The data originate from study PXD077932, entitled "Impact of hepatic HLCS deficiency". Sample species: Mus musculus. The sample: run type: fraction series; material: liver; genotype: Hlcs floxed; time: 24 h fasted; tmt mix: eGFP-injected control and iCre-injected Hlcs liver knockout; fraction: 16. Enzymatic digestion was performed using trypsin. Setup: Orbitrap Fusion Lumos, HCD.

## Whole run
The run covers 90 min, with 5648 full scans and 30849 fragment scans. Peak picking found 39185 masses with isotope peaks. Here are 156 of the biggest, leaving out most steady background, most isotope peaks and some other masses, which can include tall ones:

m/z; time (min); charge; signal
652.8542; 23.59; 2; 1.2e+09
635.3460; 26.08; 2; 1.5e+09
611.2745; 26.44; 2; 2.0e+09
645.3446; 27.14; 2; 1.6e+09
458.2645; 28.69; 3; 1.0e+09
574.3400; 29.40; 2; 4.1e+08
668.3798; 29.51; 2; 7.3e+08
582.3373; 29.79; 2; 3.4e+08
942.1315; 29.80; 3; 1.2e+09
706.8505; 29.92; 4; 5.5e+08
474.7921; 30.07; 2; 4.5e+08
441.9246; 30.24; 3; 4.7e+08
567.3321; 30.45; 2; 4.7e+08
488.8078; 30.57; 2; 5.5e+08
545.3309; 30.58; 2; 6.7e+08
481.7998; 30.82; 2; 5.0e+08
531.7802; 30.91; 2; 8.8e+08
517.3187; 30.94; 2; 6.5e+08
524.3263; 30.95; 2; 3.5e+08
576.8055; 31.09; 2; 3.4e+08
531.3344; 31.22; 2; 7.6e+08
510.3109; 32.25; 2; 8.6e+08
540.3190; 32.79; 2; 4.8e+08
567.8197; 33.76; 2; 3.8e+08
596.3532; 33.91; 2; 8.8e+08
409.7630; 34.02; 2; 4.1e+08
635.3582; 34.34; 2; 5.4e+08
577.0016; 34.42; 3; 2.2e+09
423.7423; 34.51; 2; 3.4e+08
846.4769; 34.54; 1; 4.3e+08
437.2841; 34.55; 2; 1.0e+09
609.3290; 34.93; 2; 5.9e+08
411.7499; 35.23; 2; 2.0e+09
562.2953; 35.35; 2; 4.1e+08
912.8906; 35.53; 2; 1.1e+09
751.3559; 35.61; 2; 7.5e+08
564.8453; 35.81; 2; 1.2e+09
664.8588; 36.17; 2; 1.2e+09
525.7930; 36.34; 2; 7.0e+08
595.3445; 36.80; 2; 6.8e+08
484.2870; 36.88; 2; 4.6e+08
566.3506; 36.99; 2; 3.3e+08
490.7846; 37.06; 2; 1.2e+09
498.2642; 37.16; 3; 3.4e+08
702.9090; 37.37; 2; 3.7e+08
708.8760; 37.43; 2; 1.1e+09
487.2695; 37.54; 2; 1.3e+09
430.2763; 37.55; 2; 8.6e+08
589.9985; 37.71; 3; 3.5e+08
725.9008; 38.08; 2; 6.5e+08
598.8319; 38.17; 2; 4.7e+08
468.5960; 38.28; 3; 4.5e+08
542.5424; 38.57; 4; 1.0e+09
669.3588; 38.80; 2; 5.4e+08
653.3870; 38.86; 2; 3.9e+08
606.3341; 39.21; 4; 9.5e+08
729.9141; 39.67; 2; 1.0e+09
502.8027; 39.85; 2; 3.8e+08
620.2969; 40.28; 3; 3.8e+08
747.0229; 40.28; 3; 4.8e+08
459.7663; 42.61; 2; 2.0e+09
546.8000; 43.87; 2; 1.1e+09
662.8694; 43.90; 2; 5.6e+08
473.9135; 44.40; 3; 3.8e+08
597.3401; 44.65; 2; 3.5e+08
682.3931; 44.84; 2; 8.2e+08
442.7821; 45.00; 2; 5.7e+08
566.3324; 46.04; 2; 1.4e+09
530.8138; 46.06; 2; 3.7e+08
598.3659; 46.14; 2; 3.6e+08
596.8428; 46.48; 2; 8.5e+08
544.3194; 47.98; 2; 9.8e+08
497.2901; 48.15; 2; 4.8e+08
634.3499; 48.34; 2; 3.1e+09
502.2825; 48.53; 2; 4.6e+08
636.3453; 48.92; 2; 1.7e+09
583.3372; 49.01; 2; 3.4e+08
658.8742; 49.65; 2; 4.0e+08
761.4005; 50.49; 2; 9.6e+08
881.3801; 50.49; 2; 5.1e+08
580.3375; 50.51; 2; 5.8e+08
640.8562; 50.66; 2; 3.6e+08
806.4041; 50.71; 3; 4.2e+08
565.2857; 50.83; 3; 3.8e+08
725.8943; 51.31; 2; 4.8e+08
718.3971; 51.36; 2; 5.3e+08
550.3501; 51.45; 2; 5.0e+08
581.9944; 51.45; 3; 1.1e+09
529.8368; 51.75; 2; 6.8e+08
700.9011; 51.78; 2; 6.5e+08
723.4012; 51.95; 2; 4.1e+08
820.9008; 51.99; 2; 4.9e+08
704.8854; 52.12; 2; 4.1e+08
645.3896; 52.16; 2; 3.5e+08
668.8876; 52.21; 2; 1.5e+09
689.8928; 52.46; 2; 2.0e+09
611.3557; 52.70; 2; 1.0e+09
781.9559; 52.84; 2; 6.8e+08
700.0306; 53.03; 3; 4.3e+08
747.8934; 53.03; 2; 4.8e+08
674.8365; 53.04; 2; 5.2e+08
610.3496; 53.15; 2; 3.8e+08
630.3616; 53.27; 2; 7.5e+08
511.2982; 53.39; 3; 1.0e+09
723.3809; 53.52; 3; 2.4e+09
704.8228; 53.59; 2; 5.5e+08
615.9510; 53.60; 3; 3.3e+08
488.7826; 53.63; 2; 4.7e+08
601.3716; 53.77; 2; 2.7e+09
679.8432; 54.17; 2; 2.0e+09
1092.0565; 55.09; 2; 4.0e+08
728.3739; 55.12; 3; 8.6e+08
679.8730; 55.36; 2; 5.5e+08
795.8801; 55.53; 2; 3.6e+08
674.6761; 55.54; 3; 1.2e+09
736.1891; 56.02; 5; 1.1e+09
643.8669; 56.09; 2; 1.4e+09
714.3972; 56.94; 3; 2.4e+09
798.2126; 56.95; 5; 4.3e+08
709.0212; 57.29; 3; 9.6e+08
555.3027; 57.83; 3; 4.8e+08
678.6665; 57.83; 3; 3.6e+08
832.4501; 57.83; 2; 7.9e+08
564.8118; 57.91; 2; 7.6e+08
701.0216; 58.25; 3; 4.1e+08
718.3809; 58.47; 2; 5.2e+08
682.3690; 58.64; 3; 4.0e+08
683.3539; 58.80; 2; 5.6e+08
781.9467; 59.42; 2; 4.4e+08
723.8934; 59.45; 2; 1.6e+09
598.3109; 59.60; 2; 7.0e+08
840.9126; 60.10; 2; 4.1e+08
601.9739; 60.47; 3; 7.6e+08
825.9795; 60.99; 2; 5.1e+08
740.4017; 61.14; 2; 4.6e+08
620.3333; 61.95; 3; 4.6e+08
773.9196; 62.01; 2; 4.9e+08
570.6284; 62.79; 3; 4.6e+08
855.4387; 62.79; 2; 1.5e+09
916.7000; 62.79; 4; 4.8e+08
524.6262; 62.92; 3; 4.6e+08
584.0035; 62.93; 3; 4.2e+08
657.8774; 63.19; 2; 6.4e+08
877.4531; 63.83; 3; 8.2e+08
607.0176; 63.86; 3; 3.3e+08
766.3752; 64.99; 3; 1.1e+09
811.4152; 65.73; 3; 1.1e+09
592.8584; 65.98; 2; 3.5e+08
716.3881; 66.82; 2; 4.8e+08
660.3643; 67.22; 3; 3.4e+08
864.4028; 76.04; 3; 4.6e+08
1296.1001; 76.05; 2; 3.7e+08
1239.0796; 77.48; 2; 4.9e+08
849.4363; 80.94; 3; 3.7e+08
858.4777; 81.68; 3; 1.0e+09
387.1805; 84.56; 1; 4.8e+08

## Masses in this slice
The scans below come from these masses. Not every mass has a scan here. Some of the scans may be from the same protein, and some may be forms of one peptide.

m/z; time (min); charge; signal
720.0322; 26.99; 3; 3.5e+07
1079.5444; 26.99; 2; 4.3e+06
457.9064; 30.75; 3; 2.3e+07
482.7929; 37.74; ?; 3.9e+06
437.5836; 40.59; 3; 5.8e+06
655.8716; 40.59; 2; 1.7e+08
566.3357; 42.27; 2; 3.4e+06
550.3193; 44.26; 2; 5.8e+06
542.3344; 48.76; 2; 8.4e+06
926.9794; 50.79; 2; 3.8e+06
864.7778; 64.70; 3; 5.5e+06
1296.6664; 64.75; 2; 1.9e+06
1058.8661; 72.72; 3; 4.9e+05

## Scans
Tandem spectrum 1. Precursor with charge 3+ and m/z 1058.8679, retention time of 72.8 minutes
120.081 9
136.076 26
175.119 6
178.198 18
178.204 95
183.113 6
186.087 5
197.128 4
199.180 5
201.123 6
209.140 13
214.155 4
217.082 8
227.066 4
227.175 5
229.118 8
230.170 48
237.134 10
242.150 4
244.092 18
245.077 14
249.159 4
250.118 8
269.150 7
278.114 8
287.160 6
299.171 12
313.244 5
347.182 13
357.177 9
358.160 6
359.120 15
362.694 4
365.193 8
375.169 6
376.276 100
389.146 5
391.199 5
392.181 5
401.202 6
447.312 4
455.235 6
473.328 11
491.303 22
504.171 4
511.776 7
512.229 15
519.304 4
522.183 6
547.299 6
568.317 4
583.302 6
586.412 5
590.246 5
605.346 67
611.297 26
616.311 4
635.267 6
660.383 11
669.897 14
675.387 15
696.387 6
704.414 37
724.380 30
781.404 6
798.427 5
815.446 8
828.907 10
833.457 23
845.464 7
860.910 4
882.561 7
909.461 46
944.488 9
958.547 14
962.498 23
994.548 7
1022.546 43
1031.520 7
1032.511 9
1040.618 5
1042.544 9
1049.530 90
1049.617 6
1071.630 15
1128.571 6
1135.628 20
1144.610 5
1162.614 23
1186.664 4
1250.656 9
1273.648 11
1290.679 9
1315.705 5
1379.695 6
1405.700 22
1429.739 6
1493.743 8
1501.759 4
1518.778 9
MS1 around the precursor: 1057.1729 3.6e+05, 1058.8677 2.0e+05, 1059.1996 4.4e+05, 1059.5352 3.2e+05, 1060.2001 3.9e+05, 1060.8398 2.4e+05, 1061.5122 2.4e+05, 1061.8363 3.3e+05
Best candidate: HVQM[+15.9949]VLGQLIDENYLDQLSEEVNDK[+229.1629]
Estimated probability: 99%
Source protein: E3 UFM1-protein ligase 1 (Ufl1, Q8CCJ3)
Fragment annotation: y1 (376.276) | y2 (491.303) | y3 (605.346) | y4 (704.414) | y5 (833.457) | y6 (962.498) | y7 (1049.530) | y8 (1162.614) | y9 (1290.679) | y10 (1405.700) | y11 (1518.778) | b2 (237.134) | b3 (365.193) | b4 (512.229) | b5 (611.297) | b6 (724.380) | b6 2+ (362.694) | b7 (781.404) | b8 (909.461) | b8 2+ (455.235) | b9 (1022.546) | b9 2+ (511.776) | b10 (1135.628) | b10 2+ (568.317) | b11 (1250.656) | b12 (1379.695) | b13 (1493.743) | b14 2+ (828.907) | y5-H2O (815.446) | y6-H2O (944.488) | y7-H2O (1031.520) | y7-NH3 (1032.511) | y8-H2O (1144.610) | y9-NH3 (1273.648) | y11-NH3 (1501.759) | b3-H2O (347.182) | b5-CH4SO (547.299) | b6-CH4SO (660.383) | b8-CH4SO (845.464) | b9-CH4SO (958.547) | b10-CH4SO (1071.630) | b11-CH4SO (1186.664) | b12-CH4SO (1315.705) | b13-CH4SO (1429.739) | a2 (209.140) | a5 (583.302) | a6 (696.387) | a9 (994.548) | internal LS-H2O (183.113) | internal GQ (186.087) | internal LI-CO (199.180) | internal LS (201.123) | internal QL-CO (214.155) | internal SE (217.082) | internal DE-H2O (227.066) | internal LI (227.175) | internal ID (229.118) | internal QL (242.150) | internal EN (244.092) | internal DE (245.077) | internal NY-CO (250.118) | internal NY (278.114) | internal LGQ (299.171) | internal LDQ (357.177) | internal IDE (358.160) | internal DEN (359.120) | internal VQM[+15.9949] (375.169) | internal NYL (391.199) | internal YLD (392.181) | internal DENY (522.183) | Imm-Y (136.076) | whole tag (230.170)

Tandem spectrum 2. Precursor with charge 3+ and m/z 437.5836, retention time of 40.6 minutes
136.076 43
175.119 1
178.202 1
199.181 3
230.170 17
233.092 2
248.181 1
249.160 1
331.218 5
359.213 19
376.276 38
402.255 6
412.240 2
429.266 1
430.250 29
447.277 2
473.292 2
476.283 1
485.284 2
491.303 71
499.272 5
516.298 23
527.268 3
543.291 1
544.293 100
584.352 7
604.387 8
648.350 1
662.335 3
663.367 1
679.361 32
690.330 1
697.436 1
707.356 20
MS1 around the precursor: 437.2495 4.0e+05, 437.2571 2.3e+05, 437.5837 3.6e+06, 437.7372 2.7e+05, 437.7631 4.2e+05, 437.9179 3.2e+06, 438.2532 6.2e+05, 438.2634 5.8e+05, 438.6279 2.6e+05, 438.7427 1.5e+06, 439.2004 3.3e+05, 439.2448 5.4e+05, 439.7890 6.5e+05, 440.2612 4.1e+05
Best candidate: [+229.1629]-EANYIDK[+229.1629]
Estimated probability: 99%
Source protein: Quinone oxidoreductase (Cryz, P47199)
Fragment annotation: y1 (376.276) | y2 (491.303) | y3 (604.387) | b1 (359.213) | b2 (430.250) | b3 (544.293) | b4 (707.356) | y2-H2O (473.292) | b2-H2O (412.240) | b3-NH3 (527.268) | b4-NH3 (690.330) | a1 (331.218) | a2 (402.255) | a3 (516.298) | a4 (679.361) | Imm-Y (136.076) | whole tag (230.170)

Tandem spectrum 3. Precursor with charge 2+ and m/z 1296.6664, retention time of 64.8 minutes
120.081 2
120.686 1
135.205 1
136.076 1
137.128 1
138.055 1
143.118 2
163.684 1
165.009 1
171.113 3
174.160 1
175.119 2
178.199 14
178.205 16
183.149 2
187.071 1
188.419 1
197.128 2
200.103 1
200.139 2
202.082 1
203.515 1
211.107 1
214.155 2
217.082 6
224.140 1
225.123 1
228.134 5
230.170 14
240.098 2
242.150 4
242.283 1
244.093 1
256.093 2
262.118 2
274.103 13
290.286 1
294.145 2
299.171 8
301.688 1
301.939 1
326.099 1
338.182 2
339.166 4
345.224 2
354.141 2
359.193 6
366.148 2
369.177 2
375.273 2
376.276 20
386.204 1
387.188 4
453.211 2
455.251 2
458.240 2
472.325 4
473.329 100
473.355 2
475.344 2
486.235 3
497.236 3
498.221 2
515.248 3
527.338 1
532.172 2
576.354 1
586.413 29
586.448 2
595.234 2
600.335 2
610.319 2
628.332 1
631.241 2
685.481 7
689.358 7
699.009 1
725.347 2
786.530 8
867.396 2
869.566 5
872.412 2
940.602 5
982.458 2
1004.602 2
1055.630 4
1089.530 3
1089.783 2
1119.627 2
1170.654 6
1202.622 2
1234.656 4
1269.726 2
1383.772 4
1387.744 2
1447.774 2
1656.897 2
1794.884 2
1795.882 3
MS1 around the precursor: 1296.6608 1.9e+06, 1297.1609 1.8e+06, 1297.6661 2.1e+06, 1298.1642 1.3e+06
Best candidate: SEGLQLNFQQNVDDAM[+15.9949]TVLPK[+229.1629]
Estimated probability: 99%
Source protein: Ubiquitin carboxyl-terminal hydrolase MINDY-1 (Mindy1, Q76LS9)
Fragment annotation: y1 (376.276) | y2 (473.329) | y3 (586.413) | y4 (685.481) | y5 (786.530) | y7 (1004.602) | y8 (1119.627) | y9 (1234.656) | y11 (1447.774) | b2 (217.082) | b3 (274.103) | b4 (387.188) | b5 (515.248) | b6 (628.332) | y6-CH4SO (869.566) | y7-CH4SO (940.602) | y8-CH4SO (1055.630) | y9-CH4SO (1170.654) | y10-CH4SO (1269.726) | y11-CH4SO (1383.772) | b3-H2O (256.093) | b4-H2O (369.177) | b5-H2O (497.236) | b5-NH3 (498.221) | b6-H2O (610.319) | b7-NH3 (725.347) | b8-NH3 (872.412) | a4 (359.193) | a6 (600.335) | internal GL-CO (143.118) | internal GL (171.113) | internal EG (187.071) | internal LN-CO (200.139) | internal LQ-CO (214.155) | internal LN (228.134) | internal LQ (242.150) | internal NF (262.118) | internal GLQ (299.171) | Imm-F (120.081) | whole tag (230.170)

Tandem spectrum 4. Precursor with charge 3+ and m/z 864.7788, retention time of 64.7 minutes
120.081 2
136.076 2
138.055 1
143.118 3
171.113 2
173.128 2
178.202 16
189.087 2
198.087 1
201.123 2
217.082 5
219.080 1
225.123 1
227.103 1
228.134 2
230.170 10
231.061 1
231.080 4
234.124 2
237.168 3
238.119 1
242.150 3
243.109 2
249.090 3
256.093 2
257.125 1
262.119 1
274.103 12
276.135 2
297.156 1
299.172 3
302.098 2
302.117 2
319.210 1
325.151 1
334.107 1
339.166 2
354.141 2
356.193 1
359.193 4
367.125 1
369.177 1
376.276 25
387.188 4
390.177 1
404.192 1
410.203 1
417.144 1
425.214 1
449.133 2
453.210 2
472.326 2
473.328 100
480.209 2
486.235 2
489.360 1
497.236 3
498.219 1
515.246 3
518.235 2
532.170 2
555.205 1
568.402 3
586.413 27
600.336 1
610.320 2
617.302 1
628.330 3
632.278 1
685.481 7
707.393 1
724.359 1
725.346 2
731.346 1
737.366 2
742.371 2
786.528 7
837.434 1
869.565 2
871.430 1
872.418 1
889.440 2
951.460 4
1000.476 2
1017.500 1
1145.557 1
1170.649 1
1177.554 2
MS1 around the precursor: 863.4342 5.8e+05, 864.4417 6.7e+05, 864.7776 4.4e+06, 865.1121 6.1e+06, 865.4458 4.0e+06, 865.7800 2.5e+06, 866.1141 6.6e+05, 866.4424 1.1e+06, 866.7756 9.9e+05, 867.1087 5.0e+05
Same neutral mass as scan 3, at another charge and at about the same time. Recurring here: scan 3's b4, b5, b6, y1, y2, y3, y4 and y5.
Best candidate: SEGLQLNFQQNVDDAM[+15.9949]TVLPK[+229.1629]
Estimated probability: 99%
Source protein: Ubiquitin carboxyl-terminal hydrolase MINDY-1 (Mindy1, Q76LS9)
Fragment annotation: y1 (376.276) | y2 (473.328) | y2 2+ (237.168) | y3 (586.413) | y4 (685.481) | y5 (786.528) | b2 (217.082) | b3 (274.103) | b4 (387.188) | b5 (515.246) | b6 (628.330) | b7 (742.371) | b8 (889.440) | b9 (1017.500) | b10 (1145.557) | y3-H2O (568.402) | y6-CH4SO (869.565) | y9-CH4SO (1170.649) | b3-H2O (256.093) | b4-H2O (369.177) | b5-H2O (497.236) | b5-NH3 (498.219) | b6-H2O (610.320) | b7-H2O (724.359) | b7-NH3 (725.346) | b8-H2O (871.430) | b8-NH3 (872.418) | b9-NH3 (1000.476) | a2 (189.087) | a4 (359.193) | a6 (600.336) | internal GL-CO (143.118) | internal GL (171.113) | internal TV-CO (173.128) | internal TV (201.123) | internal AM[+15.9949] (219.080) | internal LN (228.134) | internal DD (231.061) | internal M[+15.9949]T-H2O (231.080) | internal NF-CO (234.124) | internal LQ (242.150) | internal QN (243.109) | internal M[+15.9949]T (249.090) | internal QQ (257.125) | internal NF (262.119) | internal FQ (276.135) | internal GLQ (299.172) | internal DDA (302.098) | internal DAM[+15.9949] (334.107) | internal QLN (356.193) | internal NFQ (390.177) | internal FQQ (404.192) | internal DDAM[+15.9949] (449.133) | internal NFQQ (518.235) | Imm-F (120.081) | whole tag (230.170)

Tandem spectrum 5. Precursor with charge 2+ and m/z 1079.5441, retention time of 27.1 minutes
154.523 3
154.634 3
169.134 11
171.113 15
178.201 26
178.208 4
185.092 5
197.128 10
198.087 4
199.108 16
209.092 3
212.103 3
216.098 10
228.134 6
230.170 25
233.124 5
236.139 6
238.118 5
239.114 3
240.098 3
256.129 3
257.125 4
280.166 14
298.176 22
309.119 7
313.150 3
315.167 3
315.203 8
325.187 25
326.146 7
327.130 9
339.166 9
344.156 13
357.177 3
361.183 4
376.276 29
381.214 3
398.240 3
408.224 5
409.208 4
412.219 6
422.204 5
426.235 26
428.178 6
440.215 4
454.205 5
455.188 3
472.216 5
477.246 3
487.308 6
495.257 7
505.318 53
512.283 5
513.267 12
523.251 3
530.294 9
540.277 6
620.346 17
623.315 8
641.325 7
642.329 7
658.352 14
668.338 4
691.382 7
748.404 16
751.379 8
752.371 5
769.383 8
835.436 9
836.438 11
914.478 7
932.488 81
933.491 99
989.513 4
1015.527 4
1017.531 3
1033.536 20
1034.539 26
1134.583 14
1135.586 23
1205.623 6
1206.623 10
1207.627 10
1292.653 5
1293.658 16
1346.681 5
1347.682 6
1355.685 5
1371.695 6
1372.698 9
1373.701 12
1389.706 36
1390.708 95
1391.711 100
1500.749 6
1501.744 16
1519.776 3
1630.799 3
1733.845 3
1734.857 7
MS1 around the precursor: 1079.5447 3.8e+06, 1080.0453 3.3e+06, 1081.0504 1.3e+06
Best candidate: TPVQSQQPSATTPSGADEK[+229.1629]
Estimated probability: 99%
Source protein: 26S proteasome non-ATPase regulatory subunit 2 (Psmd2, Q8VDM4)
Fragment annotation: y1 (376.276) | y2 (505.318) | y3 (620.346) | y4 (691.382) | y5 (748.404) | y6 (835.436) | y7 (932.488) | y8 (1033.536) | y9 (1134.583) | y10 (1205.623) | y11 (1292.653) | y12 (1389.706) | b2 (199.108) | b3 (298.176) | b4 (426.235) | b5 (513.267) | b6 (641.325) | b7 (769.383) | y2-H2O (487.308) | y7-H2O (914.478) | y8-H2O (1015.527) | y12-H2O (1371.695) | y13-NH3 (1500.749) | b3-H2O (280.166) | b4-H2O (408.224) | b4-NH3 (409.208) | b5-H2O (495.257) | b6-H2O (623.315) | b7-H2O (751.379) | a2 (171.113) | a4 (398.240) | internal SGA-H2O (198.087) | internal SGA (216.098) | internal PSA-H2O (238.118) | internal PSA (256.129) | internal QPS (313.150) | internal VQS (315.167) | internal PVQ (325.187) | internal QSQ-H2O (326.146) | internal QSQ (344.156) | internal PSAT (357.177) | internal PVQS (412.219) | internal PSGAD (428.178) | internal QSQQ (472.216) | internal PVQSQ (540.277) | internal PVQSQQ (668.338) | whole tag (230.170) | y12-H2O isotope (1372.698) | y12-H2O 2nd isotope (1373.701)

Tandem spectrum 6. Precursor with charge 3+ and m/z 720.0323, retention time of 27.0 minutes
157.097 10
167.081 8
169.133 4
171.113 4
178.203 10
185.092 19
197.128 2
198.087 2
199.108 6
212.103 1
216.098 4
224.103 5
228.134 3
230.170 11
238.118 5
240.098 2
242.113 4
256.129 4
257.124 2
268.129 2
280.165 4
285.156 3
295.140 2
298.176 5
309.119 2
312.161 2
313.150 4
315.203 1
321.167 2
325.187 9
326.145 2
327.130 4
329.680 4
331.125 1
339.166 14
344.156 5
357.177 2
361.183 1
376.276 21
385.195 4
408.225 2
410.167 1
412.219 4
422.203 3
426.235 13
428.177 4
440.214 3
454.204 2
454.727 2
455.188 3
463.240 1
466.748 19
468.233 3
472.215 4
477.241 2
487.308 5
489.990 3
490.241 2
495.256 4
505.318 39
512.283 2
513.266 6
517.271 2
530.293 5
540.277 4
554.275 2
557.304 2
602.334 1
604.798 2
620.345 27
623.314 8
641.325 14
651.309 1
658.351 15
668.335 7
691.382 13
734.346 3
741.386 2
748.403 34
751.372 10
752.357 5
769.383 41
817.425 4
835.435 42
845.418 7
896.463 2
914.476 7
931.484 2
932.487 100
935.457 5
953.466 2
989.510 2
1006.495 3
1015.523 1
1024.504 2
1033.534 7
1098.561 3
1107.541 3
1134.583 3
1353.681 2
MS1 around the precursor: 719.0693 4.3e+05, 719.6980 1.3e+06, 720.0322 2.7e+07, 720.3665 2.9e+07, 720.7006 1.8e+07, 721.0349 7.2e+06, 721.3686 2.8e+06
The same neutral mass as scan 5, in a different charge state and at about the same time. Recurring here: that scan's y2, y3, y4, y5, y6, y7, y8 and y9.
Best candidate: TPVQSQQPSATTPSGADEK[+229.1629]
Estimated probability: 99%
Source protein: 26S proteasome non-ATPase regulatory subunit 2 (Psmd2, Q8VDM4)
Fragment annotation: y1 (376.276) | y2 (505.318) | y3 (620.345) | y4 (691.382) | y5 (748.403) | y6 (835.435) | y7 (932.487) | y7 2+ (466.748) | y8 (1033.534) | y8 2+ (517.271) | y9 (1134.583) | b2 (199.108) | b3 (298.176) | b4 (426.235) | b5 (513.266) | b6 (641.325) | b7 (769.383) | b9 (953.466) | b10 (1024.504) | y2-H2O (487.308) | y3-H2O (602.334) | y6-H2O (817.425) | y7-H2O (914.476) | y8-H2O (1015.523) | b3-H2O (280.165) | b4-H2O (408.225) | b5-H2O (495.256) | b6-H2O (623.314) | b7-H2O (751.372) | b7-NH3 (752.357) | b9-H2O (935.457) | b10-H2O (1006.495) | b11-H2O (1107.541) | a2 (171.113) | a7 (741.386) | internal PS-CO (157.097) | internal PS-H2O (167.081) | internal PV-CO (169.133) | internal PS (185.092) | internal PV (197.128) | internal QS-H2O (198.087) | internal QS (216.098) | internal PSG-H2O (224.103) | internal VQ (228.134) | internal PSA-H2O (238.118) | internal PSG (242.113) | internal PSA (256.129) | internal QQ (257.124) | internal QPS-H2O (295.140) | internal QPS (313.150) | internal PVQ (325.187) | internal QSQ-H2O (326.145) | internal SGAD (331.125) | internal QSQ (344.156) | internal PSAT (357.177) | internal PVQS (412.219) | internal PSGAD (428.177) | internal QSQQ (472.215) | internal PVQSQ (540.277) | internal PVQSQQ (668.335) | whole tag (230.170)

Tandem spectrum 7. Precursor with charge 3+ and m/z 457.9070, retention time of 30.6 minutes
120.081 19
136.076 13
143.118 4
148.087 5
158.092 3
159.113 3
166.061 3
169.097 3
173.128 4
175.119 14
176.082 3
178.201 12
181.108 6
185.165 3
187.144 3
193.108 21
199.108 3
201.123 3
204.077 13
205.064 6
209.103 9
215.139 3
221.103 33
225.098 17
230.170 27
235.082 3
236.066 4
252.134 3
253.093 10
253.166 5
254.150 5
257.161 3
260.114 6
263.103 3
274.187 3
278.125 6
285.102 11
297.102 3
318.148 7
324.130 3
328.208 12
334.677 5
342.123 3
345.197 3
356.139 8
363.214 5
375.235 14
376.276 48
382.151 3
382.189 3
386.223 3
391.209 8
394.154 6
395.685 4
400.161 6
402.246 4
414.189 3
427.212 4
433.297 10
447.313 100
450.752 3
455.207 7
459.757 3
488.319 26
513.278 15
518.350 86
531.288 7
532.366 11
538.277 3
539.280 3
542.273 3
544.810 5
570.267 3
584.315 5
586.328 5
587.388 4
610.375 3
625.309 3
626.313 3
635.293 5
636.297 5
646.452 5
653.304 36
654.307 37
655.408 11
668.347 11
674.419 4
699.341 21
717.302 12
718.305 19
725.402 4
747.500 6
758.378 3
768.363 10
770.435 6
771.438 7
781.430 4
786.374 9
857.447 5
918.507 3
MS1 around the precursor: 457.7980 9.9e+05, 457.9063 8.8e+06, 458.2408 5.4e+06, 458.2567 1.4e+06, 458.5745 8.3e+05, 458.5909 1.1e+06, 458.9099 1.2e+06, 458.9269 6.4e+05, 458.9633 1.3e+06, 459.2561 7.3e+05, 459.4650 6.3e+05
Best candidate: HM[+15.9949]GLFDHAAK[+229.1629]
Estimated probability: 95%
Source protein: Isocitrate dehydrogenase [NAD] subunit alpha, mitochondrial (Idh3a, Q9D6R2)
Fragment annotation: y1 (376.276) | y2 (447.313) | y3 (518.350) | y4 (655.408) | y4 2+ (328.208) | y5 (770.435) | b2 (285.102) | b3 (342.123) | b4 (455.207) | b6 (717.302) | b2-CH4SO (221.103) | b3-CH4SO (278.125) | b4-CH4SO (391.209) | b5-CH4SO (538.277) | b6-CH4SO (653.304) | a4 (427.212) | internal M[+15.9949]GL (318.148) | internal DHA (324.130) | internal FDH (400.161) | Imm-F (120.081) | whole tag (230.170)

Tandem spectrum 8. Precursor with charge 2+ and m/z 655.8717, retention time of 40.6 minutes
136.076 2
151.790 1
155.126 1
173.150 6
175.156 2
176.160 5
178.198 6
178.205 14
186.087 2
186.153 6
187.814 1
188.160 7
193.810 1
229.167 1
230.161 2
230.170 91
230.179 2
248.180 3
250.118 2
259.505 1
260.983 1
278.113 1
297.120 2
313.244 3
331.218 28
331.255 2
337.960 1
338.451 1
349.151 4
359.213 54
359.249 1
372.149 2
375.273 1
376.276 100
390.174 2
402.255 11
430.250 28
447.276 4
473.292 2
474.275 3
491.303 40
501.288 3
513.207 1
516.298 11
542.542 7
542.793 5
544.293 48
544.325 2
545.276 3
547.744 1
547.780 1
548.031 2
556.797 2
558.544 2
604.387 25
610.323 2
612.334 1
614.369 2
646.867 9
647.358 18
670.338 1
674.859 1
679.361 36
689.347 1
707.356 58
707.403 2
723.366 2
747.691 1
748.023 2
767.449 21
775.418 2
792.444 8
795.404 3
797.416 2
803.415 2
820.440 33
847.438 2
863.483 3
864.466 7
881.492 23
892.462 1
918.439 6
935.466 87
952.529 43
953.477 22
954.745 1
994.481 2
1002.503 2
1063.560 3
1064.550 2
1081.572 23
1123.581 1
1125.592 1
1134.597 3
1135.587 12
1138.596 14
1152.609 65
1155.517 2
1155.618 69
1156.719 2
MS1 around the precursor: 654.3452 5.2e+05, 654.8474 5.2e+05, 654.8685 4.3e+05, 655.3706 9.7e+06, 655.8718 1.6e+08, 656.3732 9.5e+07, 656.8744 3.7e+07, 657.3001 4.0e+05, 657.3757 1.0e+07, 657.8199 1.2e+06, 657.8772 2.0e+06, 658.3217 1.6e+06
Same neutral mass as scan 2, in a different charge state and at about the same time. Recurring here: that scan's b1, b2, b3, b4, y1, y2 and y3.
Best candidate: [+229.1629]-EANYIDK[+229.1629]
Estimated probability: 99%
Source protein: Quinone oxidoreductase (Cryz, P47199)
Fragment annotation: y1 (376.276) | y2 (491.303) | y3 (604.387) | y4 (767.449) | y5 (881.492) | y6 (952.529) | b1 (359.213) | b2 (430.250) | b3 (544.293) | b4 (707.356) | b5 (820.440) | b6 (935.466) | y1-NH3 (359.249) | y2-H2O (473.292) | y2-NH3 (474.275) | y5-H2O (863.483) | y5-NH3 (864.466) | b4-H2O (689.347) | b5-NH3 (803.415) | b6-NH3 (918.439) | a1 (331.218) | a2 (402.255) | a3 (516.298) | a4 (679.361) | a5 (792.444) | precursor-H2O 2+ (646.867) | precursor-NH3 2+ (647.358) | internal AN (186.087) | internal NY-CO (250.118) | internal NY (278.113) | internal ANY (349.151) | Imm-Y (136.076) | whole tag (230.170)

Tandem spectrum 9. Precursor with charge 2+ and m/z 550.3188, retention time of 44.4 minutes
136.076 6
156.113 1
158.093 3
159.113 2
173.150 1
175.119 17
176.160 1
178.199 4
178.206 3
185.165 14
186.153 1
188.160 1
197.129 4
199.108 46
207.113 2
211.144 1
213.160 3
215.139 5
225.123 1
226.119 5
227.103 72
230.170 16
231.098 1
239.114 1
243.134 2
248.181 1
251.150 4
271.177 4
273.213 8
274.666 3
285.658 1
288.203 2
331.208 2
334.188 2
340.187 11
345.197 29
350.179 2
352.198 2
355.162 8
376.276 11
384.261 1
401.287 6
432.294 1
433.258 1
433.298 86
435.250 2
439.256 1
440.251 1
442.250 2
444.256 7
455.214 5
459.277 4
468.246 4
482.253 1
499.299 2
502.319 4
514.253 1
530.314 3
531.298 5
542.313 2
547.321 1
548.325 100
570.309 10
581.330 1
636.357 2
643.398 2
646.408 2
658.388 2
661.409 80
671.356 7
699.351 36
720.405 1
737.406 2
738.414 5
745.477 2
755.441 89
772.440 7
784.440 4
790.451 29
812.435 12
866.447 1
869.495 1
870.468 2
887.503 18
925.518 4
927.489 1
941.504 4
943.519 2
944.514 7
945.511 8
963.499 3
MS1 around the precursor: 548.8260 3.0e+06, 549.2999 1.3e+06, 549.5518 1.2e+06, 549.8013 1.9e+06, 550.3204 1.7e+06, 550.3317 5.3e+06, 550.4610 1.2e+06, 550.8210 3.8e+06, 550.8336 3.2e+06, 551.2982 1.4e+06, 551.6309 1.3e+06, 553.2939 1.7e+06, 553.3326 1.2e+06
Best candidate: [+229.1629]-DPQEILR
Estimated probability: 99%
Source protein: Cholinesterase (Bche, Q03311)
Fragment annotation: y1 (175.119) | y2 (288.203) | y3 (401.287) | y5 (658.388) | y6 (755.441) | b1 (345.197) | b2 (442.250) | b3 (570.309) | b4 (699.351) | b5 (812.435) | b6 (925.518) | y1-NH3 (158.093) | y2-NH3 (271.177) | y3-NH3 (384.261) | y6-NH3 (738.414) | a3 (542.313) | a4 (671.356) | a5 (784.440) | internal PQE (355.162) | internal PQEI (468.246) | internal PQEIL (581.330) | whole tag (230.170)

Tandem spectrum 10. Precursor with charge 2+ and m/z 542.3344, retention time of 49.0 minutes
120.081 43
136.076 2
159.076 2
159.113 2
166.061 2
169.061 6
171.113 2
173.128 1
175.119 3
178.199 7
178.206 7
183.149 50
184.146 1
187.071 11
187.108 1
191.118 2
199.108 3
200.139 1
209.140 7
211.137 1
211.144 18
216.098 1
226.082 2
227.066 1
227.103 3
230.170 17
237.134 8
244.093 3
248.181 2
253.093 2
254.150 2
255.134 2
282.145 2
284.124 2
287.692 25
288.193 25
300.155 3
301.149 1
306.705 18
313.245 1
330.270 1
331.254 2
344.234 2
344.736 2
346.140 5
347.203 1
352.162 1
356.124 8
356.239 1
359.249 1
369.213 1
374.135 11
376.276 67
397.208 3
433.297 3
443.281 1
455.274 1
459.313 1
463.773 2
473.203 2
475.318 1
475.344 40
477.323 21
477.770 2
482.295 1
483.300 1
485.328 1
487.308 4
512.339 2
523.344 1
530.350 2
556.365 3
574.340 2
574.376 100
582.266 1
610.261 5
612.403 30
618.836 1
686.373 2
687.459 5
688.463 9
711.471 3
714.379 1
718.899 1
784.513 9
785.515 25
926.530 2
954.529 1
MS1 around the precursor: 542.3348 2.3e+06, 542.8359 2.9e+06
Best candidate: EGIPLPTK[+229.1629]
Estimated probability: 99%
Source protein: Large ribosomal subunit protein uL11m (Mrpl11, Q9CQF0)
Fragment annotation: y1 (376.276) | y2 (477.323) | y3 (574.376) | y4 (687.459) | y4 2+ (344.234) | y5 (784.513) | b2 (187.071) | b3 (300.155) | b4 (397.208) | y1-NH3 (359.249) | y2-H2O (459.313) | y3-H2O (556.365) | b2-H2O (169.061) | b3-H2O (282.145) | a2 (159.076) | a4 (369.213) | whole tag (230.170)

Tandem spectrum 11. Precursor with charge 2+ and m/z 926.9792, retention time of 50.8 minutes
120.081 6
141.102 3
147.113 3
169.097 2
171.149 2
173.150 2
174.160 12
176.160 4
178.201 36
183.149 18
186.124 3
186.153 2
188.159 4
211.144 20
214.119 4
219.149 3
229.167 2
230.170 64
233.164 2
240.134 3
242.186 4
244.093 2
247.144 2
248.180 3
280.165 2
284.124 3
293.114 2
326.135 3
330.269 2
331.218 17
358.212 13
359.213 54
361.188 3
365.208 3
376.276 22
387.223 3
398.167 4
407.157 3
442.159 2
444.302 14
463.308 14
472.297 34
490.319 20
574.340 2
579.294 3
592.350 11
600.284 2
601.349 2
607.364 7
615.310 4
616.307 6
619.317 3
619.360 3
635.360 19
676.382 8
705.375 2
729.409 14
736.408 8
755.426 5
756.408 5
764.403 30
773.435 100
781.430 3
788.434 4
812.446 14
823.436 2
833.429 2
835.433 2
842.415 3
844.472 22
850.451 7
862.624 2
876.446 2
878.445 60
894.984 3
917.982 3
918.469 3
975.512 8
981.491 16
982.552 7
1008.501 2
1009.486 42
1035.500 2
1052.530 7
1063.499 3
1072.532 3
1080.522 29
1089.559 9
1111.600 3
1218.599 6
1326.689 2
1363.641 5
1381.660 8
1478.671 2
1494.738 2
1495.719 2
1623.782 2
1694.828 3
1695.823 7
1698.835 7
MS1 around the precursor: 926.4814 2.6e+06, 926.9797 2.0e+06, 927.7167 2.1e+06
Best candidate: [+229.1629]-EIYENMAPGENK[+229.1629]
Estimated probability: 99%
Source protein: 26S proteasome non-ATPase regulatory subunit 2 (Psmd2, Q8VDM4)
Fragment annotation: y1 (376.276) | y2 (490.319) | y3 (619.360) | y4 (676.382) | y5 (773.435) | y6 (844.472) | y7 (975.512) | y8 (1089.559) | y9 (1218.599) | y10 (1381.660) | y11 (1494.738) | b1 (359.213) | b2 (472.297) | b3 (635.360) | b4 (764.403) | b5 (878.445) | b6 (1009.486) | b7 (1080.522) | b10 (1363.641) | y3-H2O (601.349) | y5-H2O (755.426) | y5-NH3 (756.408) | y8-NH3 (1072.532) | b7-NH3 (1063.499) | a1 (331.218) | a2 (444.302) | a3 (607.364) | a4 (736.408) | a5 (850.451) | a6 (981.491) | a7 (1052.530) | precursor-H2O 2+ (917.982) | precursor-NH3 2+ (918.469) | internal AP-CO (141.102) | internal AP (169.097) | internal EN (244.093) | internal PGE (284.124) | internal YE (293.114) | internal PGEN (398.167) | internal YEN (407.157) | whole tag (230.170)

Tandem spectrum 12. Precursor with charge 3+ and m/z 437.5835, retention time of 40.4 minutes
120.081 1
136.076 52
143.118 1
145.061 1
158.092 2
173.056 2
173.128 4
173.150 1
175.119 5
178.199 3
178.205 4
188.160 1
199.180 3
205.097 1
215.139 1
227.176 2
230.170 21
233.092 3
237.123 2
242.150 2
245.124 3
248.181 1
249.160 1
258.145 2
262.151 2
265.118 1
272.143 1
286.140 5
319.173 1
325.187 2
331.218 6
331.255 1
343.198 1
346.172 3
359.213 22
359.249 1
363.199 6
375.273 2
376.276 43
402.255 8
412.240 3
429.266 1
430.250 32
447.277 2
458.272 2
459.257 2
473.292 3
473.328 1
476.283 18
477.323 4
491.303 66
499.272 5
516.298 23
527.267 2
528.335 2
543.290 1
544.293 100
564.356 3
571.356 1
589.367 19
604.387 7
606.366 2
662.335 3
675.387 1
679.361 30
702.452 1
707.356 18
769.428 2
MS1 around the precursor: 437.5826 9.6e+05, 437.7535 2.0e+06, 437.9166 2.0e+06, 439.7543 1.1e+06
The same neutral mass as scan 8, at another charge and at about the same time. The peaks in common include scan 8's b1, b2, b3, b4, y1, y2 and y3.
Best candidate: [+229.1629]-EANYIDK[+229.1629]
Estimated probability: 98%
Source protein: Quinone oxidoreductase (Cryz, P47199)
Fragment annotation: y1 (376.276) | y2 (491.303) | y3 (604.387) | b1 (359.213) | b2 (430.250) | b3 (544.293) | b4 (707.356) | y1-NH3 (359.249) | y2-H2O (473.292) | b2-H2O (412.240) | b3-NH3 (527.267) | a1 (331.218) | a2 (402.255) | a3 (516.298) | a4 (679.361) | Imm-Y (136.076) | whole tag (230.170)

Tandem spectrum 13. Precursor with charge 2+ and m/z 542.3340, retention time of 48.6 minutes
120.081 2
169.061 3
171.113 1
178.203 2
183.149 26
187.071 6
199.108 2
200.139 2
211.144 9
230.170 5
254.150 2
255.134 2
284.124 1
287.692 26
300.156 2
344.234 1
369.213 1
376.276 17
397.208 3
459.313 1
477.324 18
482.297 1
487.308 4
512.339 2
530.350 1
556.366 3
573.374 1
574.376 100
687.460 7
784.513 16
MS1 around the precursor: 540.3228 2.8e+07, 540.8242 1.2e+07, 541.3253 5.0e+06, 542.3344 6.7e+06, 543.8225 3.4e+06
The same precursor as scan 10 and at about the same time. The peaks in common include scan 10's b3, b4, y1, y2, y3, y4, y4 2+ and y5.
Best candidate: EGIPLPTK[+229.1629]
Estimated probability: 99%
Source protein: Large ribosomal subunit protein uL11m (Mrpl11, Q9CQF0)
Fragment annotation: y1 (376.276) | y2 (477.324) | y3 (574.376) | y4 (687.460) | y4 2+ (344.234) | y5 (784.513) | b2 (187.071) | b3 (300.156) | b4 (397.208) | y2-H2O (459.313) | y3-H2O (556.366) | b2-H2O (169.061) | a4 (369.213) | internal GI (171.113) | internal IP-CO (183.149) | internal PT (199.108) | internal IP (211.144) | whole tag (230.170)

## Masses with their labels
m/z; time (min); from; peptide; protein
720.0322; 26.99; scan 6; TPVQSQQPSATTPSGADEK[+229.1629]; Psmd2
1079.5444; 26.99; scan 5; TPVQSQQPSATTPSGADEK[+229.1629]; Psmd2
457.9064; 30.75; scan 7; HM[+15.9949]GLFDHAAK[+229.1629]; Idh3a
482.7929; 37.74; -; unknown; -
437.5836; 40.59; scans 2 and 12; [+229.1629]-EANYIDK[+229.1629]; Cryz
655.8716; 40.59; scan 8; [+229.1629]-EANYIDK[+229.1629]; Cryz
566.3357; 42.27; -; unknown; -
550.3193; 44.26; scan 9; [+229.1629]-DPQEILR; Bche
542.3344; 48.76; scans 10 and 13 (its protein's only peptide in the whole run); EGIPLPTK[+229.1629]; Mrpl11 (rests on one peptide)
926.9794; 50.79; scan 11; [+229.1629]-EIYENMAPGENK[+229.1629]; Psmd2
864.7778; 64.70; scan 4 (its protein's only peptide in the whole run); SEGLQLNFQQNVDDAM[+15.9949]TVLPK[+229.1629]; Mindy1 (rests on one peptide)
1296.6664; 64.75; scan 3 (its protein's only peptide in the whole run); SEGLQLNFQQNVDDAM[+15.9949]TVLPK[+229.1629]; Mindy1 (rests on one peptide)
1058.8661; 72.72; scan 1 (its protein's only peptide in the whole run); HVQM[+15.9949]VLGQLIDENYLDQLSEEVNDK[+229.1629]; Ufl1 (rests on one peptide)

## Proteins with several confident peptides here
- Scans 5, 6 and 11: 2 peptides of 26S proteasome non-ATPase regulatory subunit 2 (Psmd2, Q8VDM4). These scans cover residues 9-27 and 108-119 of its 908 residues.